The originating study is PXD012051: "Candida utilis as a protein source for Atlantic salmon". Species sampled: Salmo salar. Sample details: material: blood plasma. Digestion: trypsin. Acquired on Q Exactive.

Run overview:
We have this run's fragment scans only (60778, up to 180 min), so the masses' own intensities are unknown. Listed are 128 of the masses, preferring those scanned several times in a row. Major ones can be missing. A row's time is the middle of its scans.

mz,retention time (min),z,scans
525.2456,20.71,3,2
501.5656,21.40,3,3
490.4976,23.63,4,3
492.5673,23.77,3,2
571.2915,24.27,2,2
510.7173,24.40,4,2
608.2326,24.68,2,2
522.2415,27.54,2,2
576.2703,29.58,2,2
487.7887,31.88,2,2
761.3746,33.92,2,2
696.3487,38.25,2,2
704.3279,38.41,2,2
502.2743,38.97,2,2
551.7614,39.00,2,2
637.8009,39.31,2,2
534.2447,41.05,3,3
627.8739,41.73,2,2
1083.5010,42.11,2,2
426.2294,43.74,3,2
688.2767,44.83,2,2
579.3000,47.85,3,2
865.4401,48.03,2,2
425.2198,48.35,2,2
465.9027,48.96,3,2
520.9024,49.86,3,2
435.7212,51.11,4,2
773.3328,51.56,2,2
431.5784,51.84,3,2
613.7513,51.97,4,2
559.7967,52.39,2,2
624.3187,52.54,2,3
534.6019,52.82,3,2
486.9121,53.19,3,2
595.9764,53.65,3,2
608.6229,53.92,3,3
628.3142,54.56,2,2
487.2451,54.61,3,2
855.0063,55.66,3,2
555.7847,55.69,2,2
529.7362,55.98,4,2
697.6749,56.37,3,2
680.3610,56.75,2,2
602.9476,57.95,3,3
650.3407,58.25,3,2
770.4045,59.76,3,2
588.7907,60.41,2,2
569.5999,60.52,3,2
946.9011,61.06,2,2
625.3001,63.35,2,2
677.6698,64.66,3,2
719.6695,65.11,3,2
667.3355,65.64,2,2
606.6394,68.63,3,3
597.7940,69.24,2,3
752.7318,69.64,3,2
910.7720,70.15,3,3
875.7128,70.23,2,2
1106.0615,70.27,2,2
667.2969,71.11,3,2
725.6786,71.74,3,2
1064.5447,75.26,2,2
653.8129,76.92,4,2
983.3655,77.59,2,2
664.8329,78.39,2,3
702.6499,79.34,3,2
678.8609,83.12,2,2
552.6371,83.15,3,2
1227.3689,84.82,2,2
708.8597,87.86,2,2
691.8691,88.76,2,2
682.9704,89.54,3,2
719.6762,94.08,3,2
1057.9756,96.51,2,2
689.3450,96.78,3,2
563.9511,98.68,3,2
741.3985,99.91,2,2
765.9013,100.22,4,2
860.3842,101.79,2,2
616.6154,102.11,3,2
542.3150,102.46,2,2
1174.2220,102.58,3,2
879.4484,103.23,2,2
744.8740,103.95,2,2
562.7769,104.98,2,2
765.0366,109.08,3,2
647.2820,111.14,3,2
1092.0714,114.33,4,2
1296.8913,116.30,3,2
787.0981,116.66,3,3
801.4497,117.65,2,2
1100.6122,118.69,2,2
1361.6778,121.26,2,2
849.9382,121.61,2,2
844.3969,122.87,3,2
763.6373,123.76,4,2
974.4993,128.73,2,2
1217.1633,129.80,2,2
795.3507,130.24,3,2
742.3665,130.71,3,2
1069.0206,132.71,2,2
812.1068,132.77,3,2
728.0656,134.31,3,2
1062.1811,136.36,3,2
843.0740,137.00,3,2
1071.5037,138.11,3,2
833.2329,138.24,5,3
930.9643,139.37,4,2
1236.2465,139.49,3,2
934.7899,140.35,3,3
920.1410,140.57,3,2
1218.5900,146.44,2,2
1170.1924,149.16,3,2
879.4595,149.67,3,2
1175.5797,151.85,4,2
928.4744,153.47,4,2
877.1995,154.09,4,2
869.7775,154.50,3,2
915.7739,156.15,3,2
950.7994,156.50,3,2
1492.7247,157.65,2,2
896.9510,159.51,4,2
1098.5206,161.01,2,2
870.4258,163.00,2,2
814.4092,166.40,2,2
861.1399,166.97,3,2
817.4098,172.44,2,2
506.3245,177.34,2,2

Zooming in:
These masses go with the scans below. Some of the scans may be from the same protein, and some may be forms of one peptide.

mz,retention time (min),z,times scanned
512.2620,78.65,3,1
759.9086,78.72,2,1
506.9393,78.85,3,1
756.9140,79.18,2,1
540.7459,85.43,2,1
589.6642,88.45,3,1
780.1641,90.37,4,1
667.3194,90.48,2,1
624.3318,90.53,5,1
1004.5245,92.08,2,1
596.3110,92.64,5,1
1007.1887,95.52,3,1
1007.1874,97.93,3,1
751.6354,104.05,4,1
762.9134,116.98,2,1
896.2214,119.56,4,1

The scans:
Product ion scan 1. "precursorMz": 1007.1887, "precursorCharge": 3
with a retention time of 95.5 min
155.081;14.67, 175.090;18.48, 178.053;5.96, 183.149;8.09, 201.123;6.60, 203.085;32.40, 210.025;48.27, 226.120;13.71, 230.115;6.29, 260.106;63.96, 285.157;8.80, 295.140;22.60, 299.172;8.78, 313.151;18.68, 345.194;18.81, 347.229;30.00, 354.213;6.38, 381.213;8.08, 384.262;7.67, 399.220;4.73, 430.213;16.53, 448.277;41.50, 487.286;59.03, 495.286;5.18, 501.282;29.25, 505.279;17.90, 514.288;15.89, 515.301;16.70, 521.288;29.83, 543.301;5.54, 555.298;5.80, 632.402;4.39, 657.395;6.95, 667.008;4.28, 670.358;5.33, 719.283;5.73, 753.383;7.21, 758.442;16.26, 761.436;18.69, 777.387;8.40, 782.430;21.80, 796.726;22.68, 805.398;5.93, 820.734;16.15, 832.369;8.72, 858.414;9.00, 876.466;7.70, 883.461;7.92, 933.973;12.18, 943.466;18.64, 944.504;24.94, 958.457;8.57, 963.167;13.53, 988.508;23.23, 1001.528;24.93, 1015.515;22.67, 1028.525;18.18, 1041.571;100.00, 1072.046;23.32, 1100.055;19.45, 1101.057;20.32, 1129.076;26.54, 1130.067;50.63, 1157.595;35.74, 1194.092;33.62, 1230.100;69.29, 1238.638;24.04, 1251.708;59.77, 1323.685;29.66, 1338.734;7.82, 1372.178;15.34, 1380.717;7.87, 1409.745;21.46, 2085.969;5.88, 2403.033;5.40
Best candidate: not identified

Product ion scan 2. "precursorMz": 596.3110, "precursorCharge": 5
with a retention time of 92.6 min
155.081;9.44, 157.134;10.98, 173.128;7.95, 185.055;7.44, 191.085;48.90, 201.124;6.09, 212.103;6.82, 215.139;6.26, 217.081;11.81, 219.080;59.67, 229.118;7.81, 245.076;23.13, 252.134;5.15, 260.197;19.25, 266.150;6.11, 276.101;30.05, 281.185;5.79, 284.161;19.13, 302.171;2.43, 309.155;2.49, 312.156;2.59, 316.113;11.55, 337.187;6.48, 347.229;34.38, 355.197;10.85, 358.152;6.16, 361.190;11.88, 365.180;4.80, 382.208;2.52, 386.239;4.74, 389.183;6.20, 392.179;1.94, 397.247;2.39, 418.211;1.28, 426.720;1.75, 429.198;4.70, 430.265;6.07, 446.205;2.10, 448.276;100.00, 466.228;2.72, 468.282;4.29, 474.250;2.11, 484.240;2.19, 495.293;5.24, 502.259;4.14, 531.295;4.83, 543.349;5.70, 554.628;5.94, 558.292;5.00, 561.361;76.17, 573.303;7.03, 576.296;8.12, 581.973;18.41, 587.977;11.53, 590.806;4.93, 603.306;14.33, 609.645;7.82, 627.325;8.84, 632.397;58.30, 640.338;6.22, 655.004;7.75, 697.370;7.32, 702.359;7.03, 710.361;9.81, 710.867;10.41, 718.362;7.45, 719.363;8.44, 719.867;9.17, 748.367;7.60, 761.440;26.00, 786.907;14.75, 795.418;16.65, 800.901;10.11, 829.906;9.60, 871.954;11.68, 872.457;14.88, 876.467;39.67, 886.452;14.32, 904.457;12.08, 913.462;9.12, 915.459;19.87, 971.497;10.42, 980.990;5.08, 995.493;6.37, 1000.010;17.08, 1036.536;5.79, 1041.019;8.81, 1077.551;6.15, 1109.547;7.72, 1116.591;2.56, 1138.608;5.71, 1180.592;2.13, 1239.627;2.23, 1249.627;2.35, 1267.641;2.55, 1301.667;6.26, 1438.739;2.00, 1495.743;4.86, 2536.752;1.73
Best candidate: M(+15.99)AGLGLYGHYVRPHVGTYLDEAITSIK (99%)
From: Apolipoprotein A-II (apoa2, A0A1S3N7Q2)
Peak identities:
y_4	448.276
y_5	561.361
b_2	219.080
y_6	632.397
a_2	191.085
y_8	876.467
y_3	347.229
b_3	276.101
y_7	761.440
int(DE)	245.076
y_2	260.197
int(ITS-H2O)	284.161
b_17-H2O++	904.457
a_4	361.190
int(DE-CO)	217.081
int(DEA)	316.113
b_2-CH4SO	155.081
b_17++	913.462
int(SI-CO)	173.128
int(LD)	229.118
b_3-CH4SO	212.103
int(IT)	215.139
b_4	389.183
int(YGH)	358.152
int(SI)	201.124
y_4-H2O	430.265
y_5++	281.185
y_5-H2O	543.349
b_6-CH4SO	495.293
int(LDEA)	429.198
b_5-CH4SO	382.208
int(ITS)	302.171
b_5	446.205
int(YLD)	392.179
a_5	418.211

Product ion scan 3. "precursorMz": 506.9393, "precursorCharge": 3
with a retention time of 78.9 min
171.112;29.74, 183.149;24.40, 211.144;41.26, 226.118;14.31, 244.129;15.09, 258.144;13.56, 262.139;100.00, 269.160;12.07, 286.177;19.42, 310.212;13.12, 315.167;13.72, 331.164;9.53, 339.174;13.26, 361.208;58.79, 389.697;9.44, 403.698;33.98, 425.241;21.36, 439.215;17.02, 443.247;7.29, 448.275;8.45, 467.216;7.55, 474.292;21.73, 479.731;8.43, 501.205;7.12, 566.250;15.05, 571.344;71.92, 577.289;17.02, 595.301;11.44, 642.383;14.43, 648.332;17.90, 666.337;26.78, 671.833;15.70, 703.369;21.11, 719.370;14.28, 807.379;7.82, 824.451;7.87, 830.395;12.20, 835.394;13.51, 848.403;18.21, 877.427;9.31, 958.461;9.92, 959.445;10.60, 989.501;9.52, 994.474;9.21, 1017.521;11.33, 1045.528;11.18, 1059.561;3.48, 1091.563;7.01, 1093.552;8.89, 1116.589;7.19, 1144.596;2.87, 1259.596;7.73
Best candidate: IGSGLVQEAAPLVDK + a sodium ion in place of a proton (+21.982 Da) (site open) (90%)
From: Apolipoprotein A-II (apoa2, A0A1S3N7Q2)
Peak identities:
y_2	262.139
y_5	571.344
y_3	361.208
int(PL)	211.144
b_2	171.112
y_13-NH3++	666.337
int(PL-CO)	183.149
y_4	474.292
int(PLVD)	425.241
y_14++	703.369
y_5++	286.177
y_2-H2O	244.129
y_6	642.383
b_4	315.167
b_3	258.144
int(PLV)	310.212
b_11	1045.528
y_10	1091.563

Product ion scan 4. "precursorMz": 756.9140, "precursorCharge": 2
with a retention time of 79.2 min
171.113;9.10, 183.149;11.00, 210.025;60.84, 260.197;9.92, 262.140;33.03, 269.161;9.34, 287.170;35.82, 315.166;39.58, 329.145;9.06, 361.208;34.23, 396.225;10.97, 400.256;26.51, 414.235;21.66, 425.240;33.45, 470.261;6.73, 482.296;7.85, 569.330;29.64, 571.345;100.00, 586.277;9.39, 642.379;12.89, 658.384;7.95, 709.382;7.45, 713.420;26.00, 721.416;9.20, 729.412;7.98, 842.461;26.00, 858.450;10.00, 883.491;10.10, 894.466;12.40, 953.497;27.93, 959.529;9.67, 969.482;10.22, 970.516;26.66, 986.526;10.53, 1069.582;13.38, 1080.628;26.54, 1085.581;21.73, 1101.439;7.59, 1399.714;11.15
Best candidate: unidentified

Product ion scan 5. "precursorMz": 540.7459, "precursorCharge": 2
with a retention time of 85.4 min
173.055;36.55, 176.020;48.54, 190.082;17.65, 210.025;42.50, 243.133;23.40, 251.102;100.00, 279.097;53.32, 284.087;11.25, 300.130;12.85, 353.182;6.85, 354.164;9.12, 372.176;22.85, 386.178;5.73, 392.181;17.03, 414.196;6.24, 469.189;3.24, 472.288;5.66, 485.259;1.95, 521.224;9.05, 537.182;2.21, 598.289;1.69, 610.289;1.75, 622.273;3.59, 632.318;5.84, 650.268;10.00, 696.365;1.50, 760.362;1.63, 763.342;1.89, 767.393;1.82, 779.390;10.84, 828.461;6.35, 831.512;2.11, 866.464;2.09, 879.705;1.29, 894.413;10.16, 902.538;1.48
Best candidate: DYIEELQGN (99%)
From: Apolipoprotein A-II (apoa2, A0A1S3N7Q2)
Peak identities:
a_2	251.102
b_2	279.097
y_2-NH3	173.055
int(IE)	243.133
int(IEE)	372.176
y_2	190.082
b_3	392.181
y_3-H2O	300.130
b_5	650.268
int(IEE-H2O)	354.164
b_4	521.224
y_4-NH3	414.196
a_5	622.273
int(IEEL)	485.259

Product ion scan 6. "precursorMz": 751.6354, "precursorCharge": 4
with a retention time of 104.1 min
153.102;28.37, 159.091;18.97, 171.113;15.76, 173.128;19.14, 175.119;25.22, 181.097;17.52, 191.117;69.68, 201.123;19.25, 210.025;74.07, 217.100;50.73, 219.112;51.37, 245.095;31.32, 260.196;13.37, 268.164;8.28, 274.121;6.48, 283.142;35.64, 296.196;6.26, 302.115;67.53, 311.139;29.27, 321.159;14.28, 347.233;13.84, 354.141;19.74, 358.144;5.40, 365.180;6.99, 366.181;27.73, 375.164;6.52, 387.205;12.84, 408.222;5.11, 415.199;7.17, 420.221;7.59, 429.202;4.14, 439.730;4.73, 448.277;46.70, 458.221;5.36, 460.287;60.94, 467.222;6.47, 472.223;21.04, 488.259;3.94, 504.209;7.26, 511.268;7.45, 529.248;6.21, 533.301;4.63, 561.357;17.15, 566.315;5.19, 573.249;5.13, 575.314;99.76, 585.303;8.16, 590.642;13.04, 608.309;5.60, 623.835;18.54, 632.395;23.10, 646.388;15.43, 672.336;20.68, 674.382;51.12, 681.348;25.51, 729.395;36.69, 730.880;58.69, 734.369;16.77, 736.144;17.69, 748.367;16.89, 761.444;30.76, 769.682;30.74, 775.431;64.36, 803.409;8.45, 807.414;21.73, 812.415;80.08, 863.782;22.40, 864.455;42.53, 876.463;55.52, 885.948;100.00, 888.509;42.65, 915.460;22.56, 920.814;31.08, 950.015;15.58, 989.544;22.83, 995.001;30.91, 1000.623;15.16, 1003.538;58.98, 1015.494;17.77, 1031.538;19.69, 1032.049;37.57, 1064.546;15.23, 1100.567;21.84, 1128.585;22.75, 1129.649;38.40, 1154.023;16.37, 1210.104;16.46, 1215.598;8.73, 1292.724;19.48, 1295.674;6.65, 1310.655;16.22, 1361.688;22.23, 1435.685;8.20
Compared with scan 2, the neutral mass is about 25.99 Da heavier. Recurring here: that scan's y_2, y_3, y_4, y_5, y_6, y_7 and y_8.
Best candidate: (+42.01)-MAGLGLYGHYVRPHVGTYLDEAITSIK (85%)
From: Apolipoprotein A-II (apoa2, A0A1S3N7Q2)
Peak identities:
b_3	302.115
y_8	876.463
a_2	217.100
y_4	448.277
y_18++ iso1	1032.049
b_2	245.095
y_7	761.444
y_6	632.395
y_9	989.544
y_20++	1128.585
b_25+++	915.460
y_23+++	863.782
b_5	472.223
b_18+++	672.336
y_18++	1031.538
y_5	561.357
b_7	748.367
y_21++	1210.104
y_17++	950.015
b_19++	1064.546
y_3	347.233
y_2	260.196
a_4	387.205
b_6	585.303
b_4	415.199
a_3	274.121

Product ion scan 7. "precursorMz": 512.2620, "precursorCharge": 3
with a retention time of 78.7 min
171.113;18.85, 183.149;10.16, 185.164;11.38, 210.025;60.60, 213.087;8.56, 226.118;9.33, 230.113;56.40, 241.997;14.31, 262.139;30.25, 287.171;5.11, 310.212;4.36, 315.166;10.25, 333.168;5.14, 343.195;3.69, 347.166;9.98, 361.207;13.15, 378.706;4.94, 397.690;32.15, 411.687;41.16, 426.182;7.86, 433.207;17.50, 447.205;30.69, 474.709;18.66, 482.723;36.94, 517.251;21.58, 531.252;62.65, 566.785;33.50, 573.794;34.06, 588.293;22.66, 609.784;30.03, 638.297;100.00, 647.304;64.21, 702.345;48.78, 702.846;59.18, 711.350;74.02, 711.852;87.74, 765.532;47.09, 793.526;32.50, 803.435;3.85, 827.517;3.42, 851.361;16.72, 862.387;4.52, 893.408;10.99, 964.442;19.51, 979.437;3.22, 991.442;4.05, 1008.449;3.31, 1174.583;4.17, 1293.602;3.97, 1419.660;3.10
Against scan 3, this peptide measures about 15.97 Da heavier. The peaks in common include that scan's b_2, b_4, y_2 and y_3. Moved by the same mass, divided by the ion's charge: that scan's y_14++ to 711.350.
Best candidate: IGSGLVQEAAPLVDK and a calcium ion in place of two protons (+37.947 Da), position not fixed by the fragments (90%)
From: Apolipoprotein A-II (apoa2, A0A1S3N7Q2)
Peak identities:
y_14++ iso1	711.852
y_14++	711.350
y_14-NH3++	702.846
y_14-H2O++	702.345
y_2	262.139
b_10	964.442
b_2	171.113
y_3	361.207
b_9	893.408
b_4	315.166
a_4	287.171
y_8-H2O	862.387
int(PLV)	310.212
b_12	1174.583
y_9-NH3	991.442
y_3-H2O	343.195

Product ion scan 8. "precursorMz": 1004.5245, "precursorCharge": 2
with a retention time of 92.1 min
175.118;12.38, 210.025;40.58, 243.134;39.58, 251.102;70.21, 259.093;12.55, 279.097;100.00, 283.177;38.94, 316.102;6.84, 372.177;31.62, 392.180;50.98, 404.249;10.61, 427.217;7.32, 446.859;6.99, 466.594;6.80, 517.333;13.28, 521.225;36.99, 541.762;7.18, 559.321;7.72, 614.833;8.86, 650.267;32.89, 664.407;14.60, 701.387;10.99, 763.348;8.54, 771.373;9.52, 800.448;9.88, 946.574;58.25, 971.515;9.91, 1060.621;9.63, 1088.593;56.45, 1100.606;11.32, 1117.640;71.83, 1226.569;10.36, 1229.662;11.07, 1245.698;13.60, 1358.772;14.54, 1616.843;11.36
Against scan 5, this peptide measures about 927.56 Da heavier. Recurring here: that scan's b_2, b_3, b_4 and b_5. Shifted by that mass: that scan's y_2 to 1117.640 (y_10 here).
Best candidate: DYIEELQGNPK(+57.02)FLSAVK (75%)
From: Apolipoprotein A-II (apoa2, A0A1S3N7Q2), if the peptide is right
Peak identities:
b_2	279.097
y_10	1117.640
a_2	251.102
y_8	946.574
b_3	392.180
int(IE)	243.134
int(PK(+57.02))	283.177
b_4	521.225
b_5	650.267
int(IEE)	372.177
y_6	664.407
y_12	1358.772
y_11	1245.698
y_5	517.333
int(EE)	259.093
y_14	1616.843
y_10-NH3	1100.606
y_4	404.249
y_9	1060.621
y_11-NH3++	614.833
b_6	763.348
y_10++	559.321

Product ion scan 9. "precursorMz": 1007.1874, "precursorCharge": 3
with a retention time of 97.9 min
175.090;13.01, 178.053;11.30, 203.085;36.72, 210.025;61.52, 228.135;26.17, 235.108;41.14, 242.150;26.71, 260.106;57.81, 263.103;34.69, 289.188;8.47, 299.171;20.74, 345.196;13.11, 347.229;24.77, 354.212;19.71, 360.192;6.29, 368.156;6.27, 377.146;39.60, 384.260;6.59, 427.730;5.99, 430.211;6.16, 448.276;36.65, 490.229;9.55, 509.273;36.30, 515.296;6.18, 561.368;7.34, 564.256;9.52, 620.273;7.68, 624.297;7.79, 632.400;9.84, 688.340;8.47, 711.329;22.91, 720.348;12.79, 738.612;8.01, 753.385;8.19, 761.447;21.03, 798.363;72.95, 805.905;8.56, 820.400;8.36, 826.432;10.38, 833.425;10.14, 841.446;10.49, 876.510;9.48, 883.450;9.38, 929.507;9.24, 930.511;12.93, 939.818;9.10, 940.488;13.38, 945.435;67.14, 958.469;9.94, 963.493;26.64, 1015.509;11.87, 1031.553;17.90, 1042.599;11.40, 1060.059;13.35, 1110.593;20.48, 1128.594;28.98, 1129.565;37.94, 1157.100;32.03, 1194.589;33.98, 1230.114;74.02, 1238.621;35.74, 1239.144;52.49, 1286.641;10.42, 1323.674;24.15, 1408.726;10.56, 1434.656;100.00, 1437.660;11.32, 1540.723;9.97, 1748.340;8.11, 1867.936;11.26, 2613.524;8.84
Best candidate: no peptide assigned

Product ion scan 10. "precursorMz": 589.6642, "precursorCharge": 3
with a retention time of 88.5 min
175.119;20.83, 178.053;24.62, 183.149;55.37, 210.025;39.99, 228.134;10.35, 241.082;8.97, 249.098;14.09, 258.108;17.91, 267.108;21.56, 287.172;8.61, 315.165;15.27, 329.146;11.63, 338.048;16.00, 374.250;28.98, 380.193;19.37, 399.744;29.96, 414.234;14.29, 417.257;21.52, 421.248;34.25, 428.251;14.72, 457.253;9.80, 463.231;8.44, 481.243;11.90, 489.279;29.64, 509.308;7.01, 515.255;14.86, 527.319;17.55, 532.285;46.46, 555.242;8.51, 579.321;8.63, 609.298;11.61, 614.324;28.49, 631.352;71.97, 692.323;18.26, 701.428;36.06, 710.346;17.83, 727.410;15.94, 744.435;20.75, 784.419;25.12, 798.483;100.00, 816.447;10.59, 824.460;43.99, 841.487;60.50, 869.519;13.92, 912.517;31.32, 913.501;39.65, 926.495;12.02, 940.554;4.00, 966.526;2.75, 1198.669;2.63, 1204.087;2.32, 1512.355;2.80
Best candidate: IGSGLVQEAAPLVDK(+43.01)AR (90%)
From: Apolipoprotein A-II (apoa2, A0A1S3N7Q2)
Peak identities:
y_5	631.352
y_7	841.487
y_4	532.285
y_7-NH3	824.460
y_7++	421.248
y_8	912.517
y_5-NH3	614.324
b_8	784.419
y_3	417.257
y_1	175.119
y_6	744.435
int(QE)	258.108
b_6	527.319
y_6-NH3	727.410
b_4	315.165
y_4-NH3	515.255
b_5	428.251
b_10	926.495
int(QEA)	329.146
int(VQ)	228.134
a_4	287.172
b_6-H2O	509.308

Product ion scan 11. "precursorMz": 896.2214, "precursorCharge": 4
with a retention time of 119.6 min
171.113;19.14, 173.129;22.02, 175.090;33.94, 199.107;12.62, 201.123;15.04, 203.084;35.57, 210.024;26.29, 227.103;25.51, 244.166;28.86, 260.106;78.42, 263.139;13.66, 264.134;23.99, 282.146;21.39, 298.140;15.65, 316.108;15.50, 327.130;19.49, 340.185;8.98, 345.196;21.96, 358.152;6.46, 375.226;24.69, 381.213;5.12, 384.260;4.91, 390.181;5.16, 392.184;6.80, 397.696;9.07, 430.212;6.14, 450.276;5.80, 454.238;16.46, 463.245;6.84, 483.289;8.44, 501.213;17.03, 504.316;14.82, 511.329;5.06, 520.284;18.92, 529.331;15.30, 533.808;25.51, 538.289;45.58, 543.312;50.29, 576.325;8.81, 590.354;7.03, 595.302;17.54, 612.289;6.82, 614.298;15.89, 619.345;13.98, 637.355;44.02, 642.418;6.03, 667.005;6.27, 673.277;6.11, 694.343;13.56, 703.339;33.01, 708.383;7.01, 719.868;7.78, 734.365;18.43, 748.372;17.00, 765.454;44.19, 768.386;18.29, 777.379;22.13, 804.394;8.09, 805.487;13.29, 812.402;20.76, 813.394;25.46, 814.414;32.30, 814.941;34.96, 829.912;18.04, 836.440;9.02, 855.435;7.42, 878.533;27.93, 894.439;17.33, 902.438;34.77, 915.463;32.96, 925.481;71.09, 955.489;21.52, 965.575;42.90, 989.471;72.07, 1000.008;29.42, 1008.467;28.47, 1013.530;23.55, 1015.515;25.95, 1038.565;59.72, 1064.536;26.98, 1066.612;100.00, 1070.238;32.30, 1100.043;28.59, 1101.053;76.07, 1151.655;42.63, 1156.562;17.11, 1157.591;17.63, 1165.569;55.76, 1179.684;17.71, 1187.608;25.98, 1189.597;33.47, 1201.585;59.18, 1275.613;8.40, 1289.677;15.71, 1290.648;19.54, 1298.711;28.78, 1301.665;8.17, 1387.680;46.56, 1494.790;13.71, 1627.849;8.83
Best candidate: MAGLGLYGHYVRPHVGTYLDEAITSIKVYLDK with an M+2 precursor (90%)
From: Apolipoprotein A-II (apoa2, A0A1S3N7Q2)
Peak identities:
y_9	1066.612
b_3	260.106
b_20++	1101.053
b_21++	1165.569
y_4	538.289
y_6	765.454
y_5	637.355
y_8	965.575
b_2	203.084
a_2	175.090
y_7	878.533
y_9++	533.808
y_3	375.226
b_21+++	777.379
y_4-H2O	520.284
b_20+++	734.365
b_14-NH3++	768.386
y_10	1179.684
b_21-H2O++	1156.562
int(IKVY)	504.316
y_5-H2O	619.345
y_13	1494.790
y_8++	483.289
b_12-NH3	1301.665
y_10++	590.354
int(YLD)	392.184
int(YGH)	358.152
b_5	430.212

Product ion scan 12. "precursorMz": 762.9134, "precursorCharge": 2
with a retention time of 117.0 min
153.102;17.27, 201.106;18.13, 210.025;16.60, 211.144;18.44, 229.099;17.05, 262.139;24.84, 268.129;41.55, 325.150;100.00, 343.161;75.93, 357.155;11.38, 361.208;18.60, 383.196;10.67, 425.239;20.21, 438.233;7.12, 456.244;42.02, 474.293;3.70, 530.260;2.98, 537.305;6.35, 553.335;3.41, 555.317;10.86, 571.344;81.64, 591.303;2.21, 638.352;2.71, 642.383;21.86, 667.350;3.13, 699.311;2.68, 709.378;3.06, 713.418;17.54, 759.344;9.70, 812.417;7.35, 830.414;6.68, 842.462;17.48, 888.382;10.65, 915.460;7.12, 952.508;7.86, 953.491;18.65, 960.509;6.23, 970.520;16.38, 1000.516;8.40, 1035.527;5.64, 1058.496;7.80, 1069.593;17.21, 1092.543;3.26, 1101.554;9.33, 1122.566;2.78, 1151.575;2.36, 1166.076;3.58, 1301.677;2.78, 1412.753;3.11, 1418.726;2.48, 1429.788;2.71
Relative to scan 3, the neutral mass is about 6.02 Da heavier. Recurring here: scan 3's y_2, y_3, y_4, y_5 and y_6.
Best candidate: (+27.99)-IGSGLVQEAAPLVDK (85%)
From: Apolipoprotein A-II (apoa2, A0A1S3N7Q2)
Peak identities:
b_4-H2O	325.150
y_5	571.344
b_4	343.161
b_5	456.244
b_3-H2O	268.129
y_2	262.139
y_6	642.383
int(PLVD)	425.239
y_9-NH3	953.491
y_3	361.208
int(PL)	211.144
y_7	713.418
y_8	842.462
y_10	1069.593
y_9	970.520
b_6	555.317
y_9-H2O	952.508
b_8	812.417
b_5-H2O	438.233
b_6-H2O	537.305
y_4	474.293
y_5-H2O	553.335

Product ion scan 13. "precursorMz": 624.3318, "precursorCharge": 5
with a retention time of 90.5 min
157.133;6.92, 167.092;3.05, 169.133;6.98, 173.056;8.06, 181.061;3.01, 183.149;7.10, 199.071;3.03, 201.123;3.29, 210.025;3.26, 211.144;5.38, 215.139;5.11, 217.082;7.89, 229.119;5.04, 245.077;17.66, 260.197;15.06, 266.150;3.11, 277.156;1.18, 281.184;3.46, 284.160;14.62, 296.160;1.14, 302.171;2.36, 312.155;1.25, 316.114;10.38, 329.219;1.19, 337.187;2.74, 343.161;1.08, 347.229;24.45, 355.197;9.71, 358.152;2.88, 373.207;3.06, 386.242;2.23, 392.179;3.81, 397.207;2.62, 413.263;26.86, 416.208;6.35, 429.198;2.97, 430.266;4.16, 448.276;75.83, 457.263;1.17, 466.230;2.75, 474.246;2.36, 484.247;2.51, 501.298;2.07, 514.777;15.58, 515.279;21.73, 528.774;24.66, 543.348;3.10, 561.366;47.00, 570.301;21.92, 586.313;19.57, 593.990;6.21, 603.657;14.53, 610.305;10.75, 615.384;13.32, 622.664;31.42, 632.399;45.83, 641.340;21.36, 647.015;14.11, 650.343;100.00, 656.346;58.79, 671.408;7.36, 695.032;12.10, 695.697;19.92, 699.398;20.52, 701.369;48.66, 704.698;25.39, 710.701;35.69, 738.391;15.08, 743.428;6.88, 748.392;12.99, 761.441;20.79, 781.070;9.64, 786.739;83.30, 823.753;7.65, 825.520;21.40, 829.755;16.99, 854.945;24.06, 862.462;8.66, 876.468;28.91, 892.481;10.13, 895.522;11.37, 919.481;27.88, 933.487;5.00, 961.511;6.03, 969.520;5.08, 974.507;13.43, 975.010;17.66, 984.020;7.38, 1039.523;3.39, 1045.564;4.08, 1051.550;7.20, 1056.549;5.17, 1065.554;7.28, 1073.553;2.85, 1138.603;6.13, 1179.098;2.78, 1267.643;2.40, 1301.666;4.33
Relative to scan 6, the neutral mass is about 114.11 Da heavier. Recurring here: that scan's y_2, y_3, y_4, y_5, y_6, y_7 and y_8. Shifted by that mass: that scan's b_6 to 699.398 (b_7 here), b_7 to 862.462 (b_8 here).
Best candidate: RMAGLGLYGHYVRPHVGTYLDEAITSIK (99%)
From: Apolipoprotein A-II (apoa2, A0A1S3N7Q2)
Peak identities:
y_4	448.276
y_5	561.366
y_6	632.399
y_8	876.468
b_9	919.481
b_10++	528.774
y_3	347.229
b_15++	854.945
b_15+++	570.301
y_7	761.441
b_7	699.398
b_6	586.313
b_18-NH3++	975.010
y_2	260.197
int(ITS-H2O)	284.160
b_18-H2O++	974.507
b_11++	610.305
int(DEA)	316.114
b_8	862.462
y_7-H2O	743.428
b_4	416.208
b_10	1056.549
y_4-H2O	430.266
int(YLD)	392.179
y_5++	281.184
b_10-NH3	1039.523
y_5-H2O	543.348
int(AITS)	373.207
int(LDEA)	429.198
int(YGH)	358.152
b_21++	1179.098
int(ITS)	302.171
y_3-H2O	329.219

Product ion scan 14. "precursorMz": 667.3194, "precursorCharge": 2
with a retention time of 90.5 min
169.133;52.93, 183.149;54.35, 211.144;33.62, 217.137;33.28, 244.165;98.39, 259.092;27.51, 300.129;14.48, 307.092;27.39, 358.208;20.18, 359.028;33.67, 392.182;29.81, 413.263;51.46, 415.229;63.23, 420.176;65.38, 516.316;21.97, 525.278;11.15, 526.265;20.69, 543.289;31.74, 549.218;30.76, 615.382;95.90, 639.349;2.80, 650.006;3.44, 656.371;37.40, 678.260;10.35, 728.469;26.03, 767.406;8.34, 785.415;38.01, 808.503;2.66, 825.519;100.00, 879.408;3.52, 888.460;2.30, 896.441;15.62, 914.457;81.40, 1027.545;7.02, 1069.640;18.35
Best candidate: (+27.99)-DYIEELQGNPK (90%)
From: Apolipoprotein A-II (apoa2, A0A1S3N7Q2)
Peak identities:
y_2	244.165
y_8	914.457
b_3	420.176
y_4	415.229
y_7	785.415
y_6	656.371
y_5	543.289
b_4	549.218
a_3	392.182
int(EE)	259.092
b_2	307.092
y_5-NH3	526.265
y_3	358.208
y_8-H2O	896.441
int(QGN)	300.129
b_5	678.260
y_7-H2O	767.406
y_9	1027.545
y_6-NH3	639.349

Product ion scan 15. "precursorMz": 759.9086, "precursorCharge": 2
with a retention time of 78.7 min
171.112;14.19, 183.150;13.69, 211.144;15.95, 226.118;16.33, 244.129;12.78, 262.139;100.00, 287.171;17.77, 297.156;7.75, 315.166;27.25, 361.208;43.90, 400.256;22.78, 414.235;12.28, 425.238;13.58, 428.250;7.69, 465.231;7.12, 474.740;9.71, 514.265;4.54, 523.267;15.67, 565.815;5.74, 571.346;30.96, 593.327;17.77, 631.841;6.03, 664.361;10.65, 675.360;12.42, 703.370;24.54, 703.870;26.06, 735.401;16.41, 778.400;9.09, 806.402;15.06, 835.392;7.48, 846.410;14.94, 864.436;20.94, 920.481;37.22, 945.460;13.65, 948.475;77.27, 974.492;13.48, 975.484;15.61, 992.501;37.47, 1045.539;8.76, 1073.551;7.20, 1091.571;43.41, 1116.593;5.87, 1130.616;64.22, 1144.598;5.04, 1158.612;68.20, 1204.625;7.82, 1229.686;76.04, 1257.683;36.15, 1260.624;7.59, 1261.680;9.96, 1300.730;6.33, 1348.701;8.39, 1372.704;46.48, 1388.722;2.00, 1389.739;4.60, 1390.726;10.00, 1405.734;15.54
Same neutral mass as scan 3, at another charge and at about the same time. Recurring here: that scan's b_2, b_4, b_11, y_2, y_3, y_5, y_10 and y_14++.
Best candidate: IGSGLVQEAAPLVDK with a sodium ion in place of a proton (+21.982 Da) (unlocalised) (90%)
From: Apolipoprotein A-II (apoa2, A0A1S3N7Q2)
Peak identities:
y_2	262.139
b_10	948.475
a_13	1229.686
b_12	1158.612
a_12	1130.616
b_14	1372.704
y_3	361.208
y_10	1091.571
y_9	992.501
a_10	920.481
b_13	1257.683
y_5	571.346
b_4	315.166
y_14++ iso1	703.870
y_14++	703.370
a_5	400.256
y_8	864.436
a_4	287.171
int(PL)	211.144
y_9-NH3	975.484
y_14	1405.734
b_8	806.402
b_2	171.112
int(PL-CO)	183.150
int(PLVD)	425.238
y_9-H2O	974.492
y_2-H2O	244.129
y_12	1261.680
b_11	1045.539
y_13	1348.701
b_4-H2O	297.156
b_5	428.250
y_10-H2O	1073.551

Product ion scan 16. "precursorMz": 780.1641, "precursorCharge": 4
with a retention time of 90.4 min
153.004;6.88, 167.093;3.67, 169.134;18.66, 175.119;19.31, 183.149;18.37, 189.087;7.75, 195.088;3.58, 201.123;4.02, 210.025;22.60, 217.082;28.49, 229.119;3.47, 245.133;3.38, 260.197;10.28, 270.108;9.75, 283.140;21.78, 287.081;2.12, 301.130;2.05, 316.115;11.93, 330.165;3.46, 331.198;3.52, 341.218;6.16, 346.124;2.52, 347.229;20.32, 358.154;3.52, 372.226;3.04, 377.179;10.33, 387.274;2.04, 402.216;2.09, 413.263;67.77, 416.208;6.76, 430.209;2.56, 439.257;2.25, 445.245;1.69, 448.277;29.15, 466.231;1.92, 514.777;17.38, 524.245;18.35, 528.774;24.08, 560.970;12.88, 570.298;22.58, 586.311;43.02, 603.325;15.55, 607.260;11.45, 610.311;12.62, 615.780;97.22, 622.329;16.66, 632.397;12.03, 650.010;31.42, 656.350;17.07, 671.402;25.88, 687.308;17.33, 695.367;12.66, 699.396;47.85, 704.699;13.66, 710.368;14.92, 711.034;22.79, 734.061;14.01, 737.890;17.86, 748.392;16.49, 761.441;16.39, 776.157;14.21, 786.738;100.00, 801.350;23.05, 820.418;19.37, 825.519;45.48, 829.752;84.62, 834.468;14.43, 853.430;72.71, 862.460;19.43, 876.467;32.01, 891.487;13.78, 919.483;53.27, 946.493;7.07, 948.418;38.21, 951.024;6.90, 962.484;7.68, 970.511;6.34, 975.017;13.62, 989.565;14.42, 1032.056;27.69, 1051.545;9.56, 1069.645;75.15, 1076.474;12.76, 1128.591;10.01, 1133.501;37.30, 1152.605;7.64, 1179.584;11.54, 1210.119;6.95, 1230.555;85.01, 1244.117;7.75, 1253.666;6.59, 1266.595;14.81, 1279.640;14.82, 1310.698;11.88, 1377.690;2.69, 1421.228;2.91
The same neutral mass as scan 13, in a different charge state and at about the same time. The peaks in common include that scan's b_11++, b_15+++, y_2, y_3, y_4, y_6, y_7 and y_8.
Best candidate: RMAGLGLYGHYVRPHVGTYLDEAITSIK (99%)
From: Apolipoprotein A-II (apoa2, A0A1S3N7Q2)
Peak identities:
b_9	919.483
b_7	699.396
b_6	586.311
y_8	876.467
y_4	448.277
a_7	671.402
b_10++	528.774
b_15+++	570.298
y_3	347.229
b_8	862.460
b_13++	737.890
b_17+++	622.329
y_7	761.441
b_16+++	603.325
b_19+++	710.368
a_8	834.468
y_16-H2O++	891.487
b_11++	610.311
y_6	632.397
int(DEA)	316.115
y_2	260.197
y_20++	1128.591
y_10	1152.605
y_21++	1210.119
b_4	416.208
y_11	1253.666
int(GLGL)	341.218
int(YGH)	358.154
b_25-NH3++	1377.690

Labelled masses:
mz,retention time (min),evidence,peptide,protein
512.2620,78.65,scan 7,IGSGLVQEAAPLVDK + a calcium ion in place of two protons (+37.947 Da) (site open),apoa2
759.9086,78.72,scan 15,IGSGLVQEAAPLVDK + a sodium ion in place of a proton (+21.982 Da) (site open),apoa2
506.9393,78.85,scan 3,IGSGLVQEAAPLVDK + a sodium ion in place of a proton (+21.982 Da) (site open),apoa2
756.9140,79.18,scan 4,unlabelled,-
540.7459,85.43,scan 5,DYIEELQGN,apoa2
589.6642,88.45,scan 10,IGSGLVQEAAPLVDK(+43.01)AR,apoa2
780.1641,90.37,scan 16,RMAGLGLYGHYVRPHVGTYLDEAITSIK,apoa2
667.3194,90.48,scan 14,(+27.99)-DYIEELQGNPK,apoa2
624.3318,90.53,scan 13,RMAGLGLYGHYVRPHVGTYLDEAITSIK,apoa2
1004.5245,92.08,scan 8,DYIEELQGNPK(+57.02)FLSAVK (uncertain),"apoa2, if the peptide is right"
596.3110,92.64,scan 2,M(+15.99)AGLGLYGHYVRPHVGTYLDEAITSIK,apoa2
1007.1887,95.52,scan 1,unlabelled,-
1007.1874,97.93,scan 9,unlabelled,-
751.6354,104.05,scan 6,(+42.01)-MAGLGLYGHYVRPHVGTYLDEAITSIK,apoa2
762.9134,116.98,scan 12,(+27.99)-IGSGLVQEAAPLVDK,apoa2
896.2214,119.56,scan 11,MAGLGLYGHYVRPHVGTYLDEAITSIKVYLDK with an M+2 precursor,apoa2

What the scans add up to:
- Scans 2, 3, 5, 6, 7, 10, 11, 12, 13, 14, 15 and 16: 7 peptides of Apolipoprotein A-II (apoa2, A0A1S3N7Q2). These scans cover residues 72-82 and 89-137 of its 143 residues. Scan 8 may belong here too.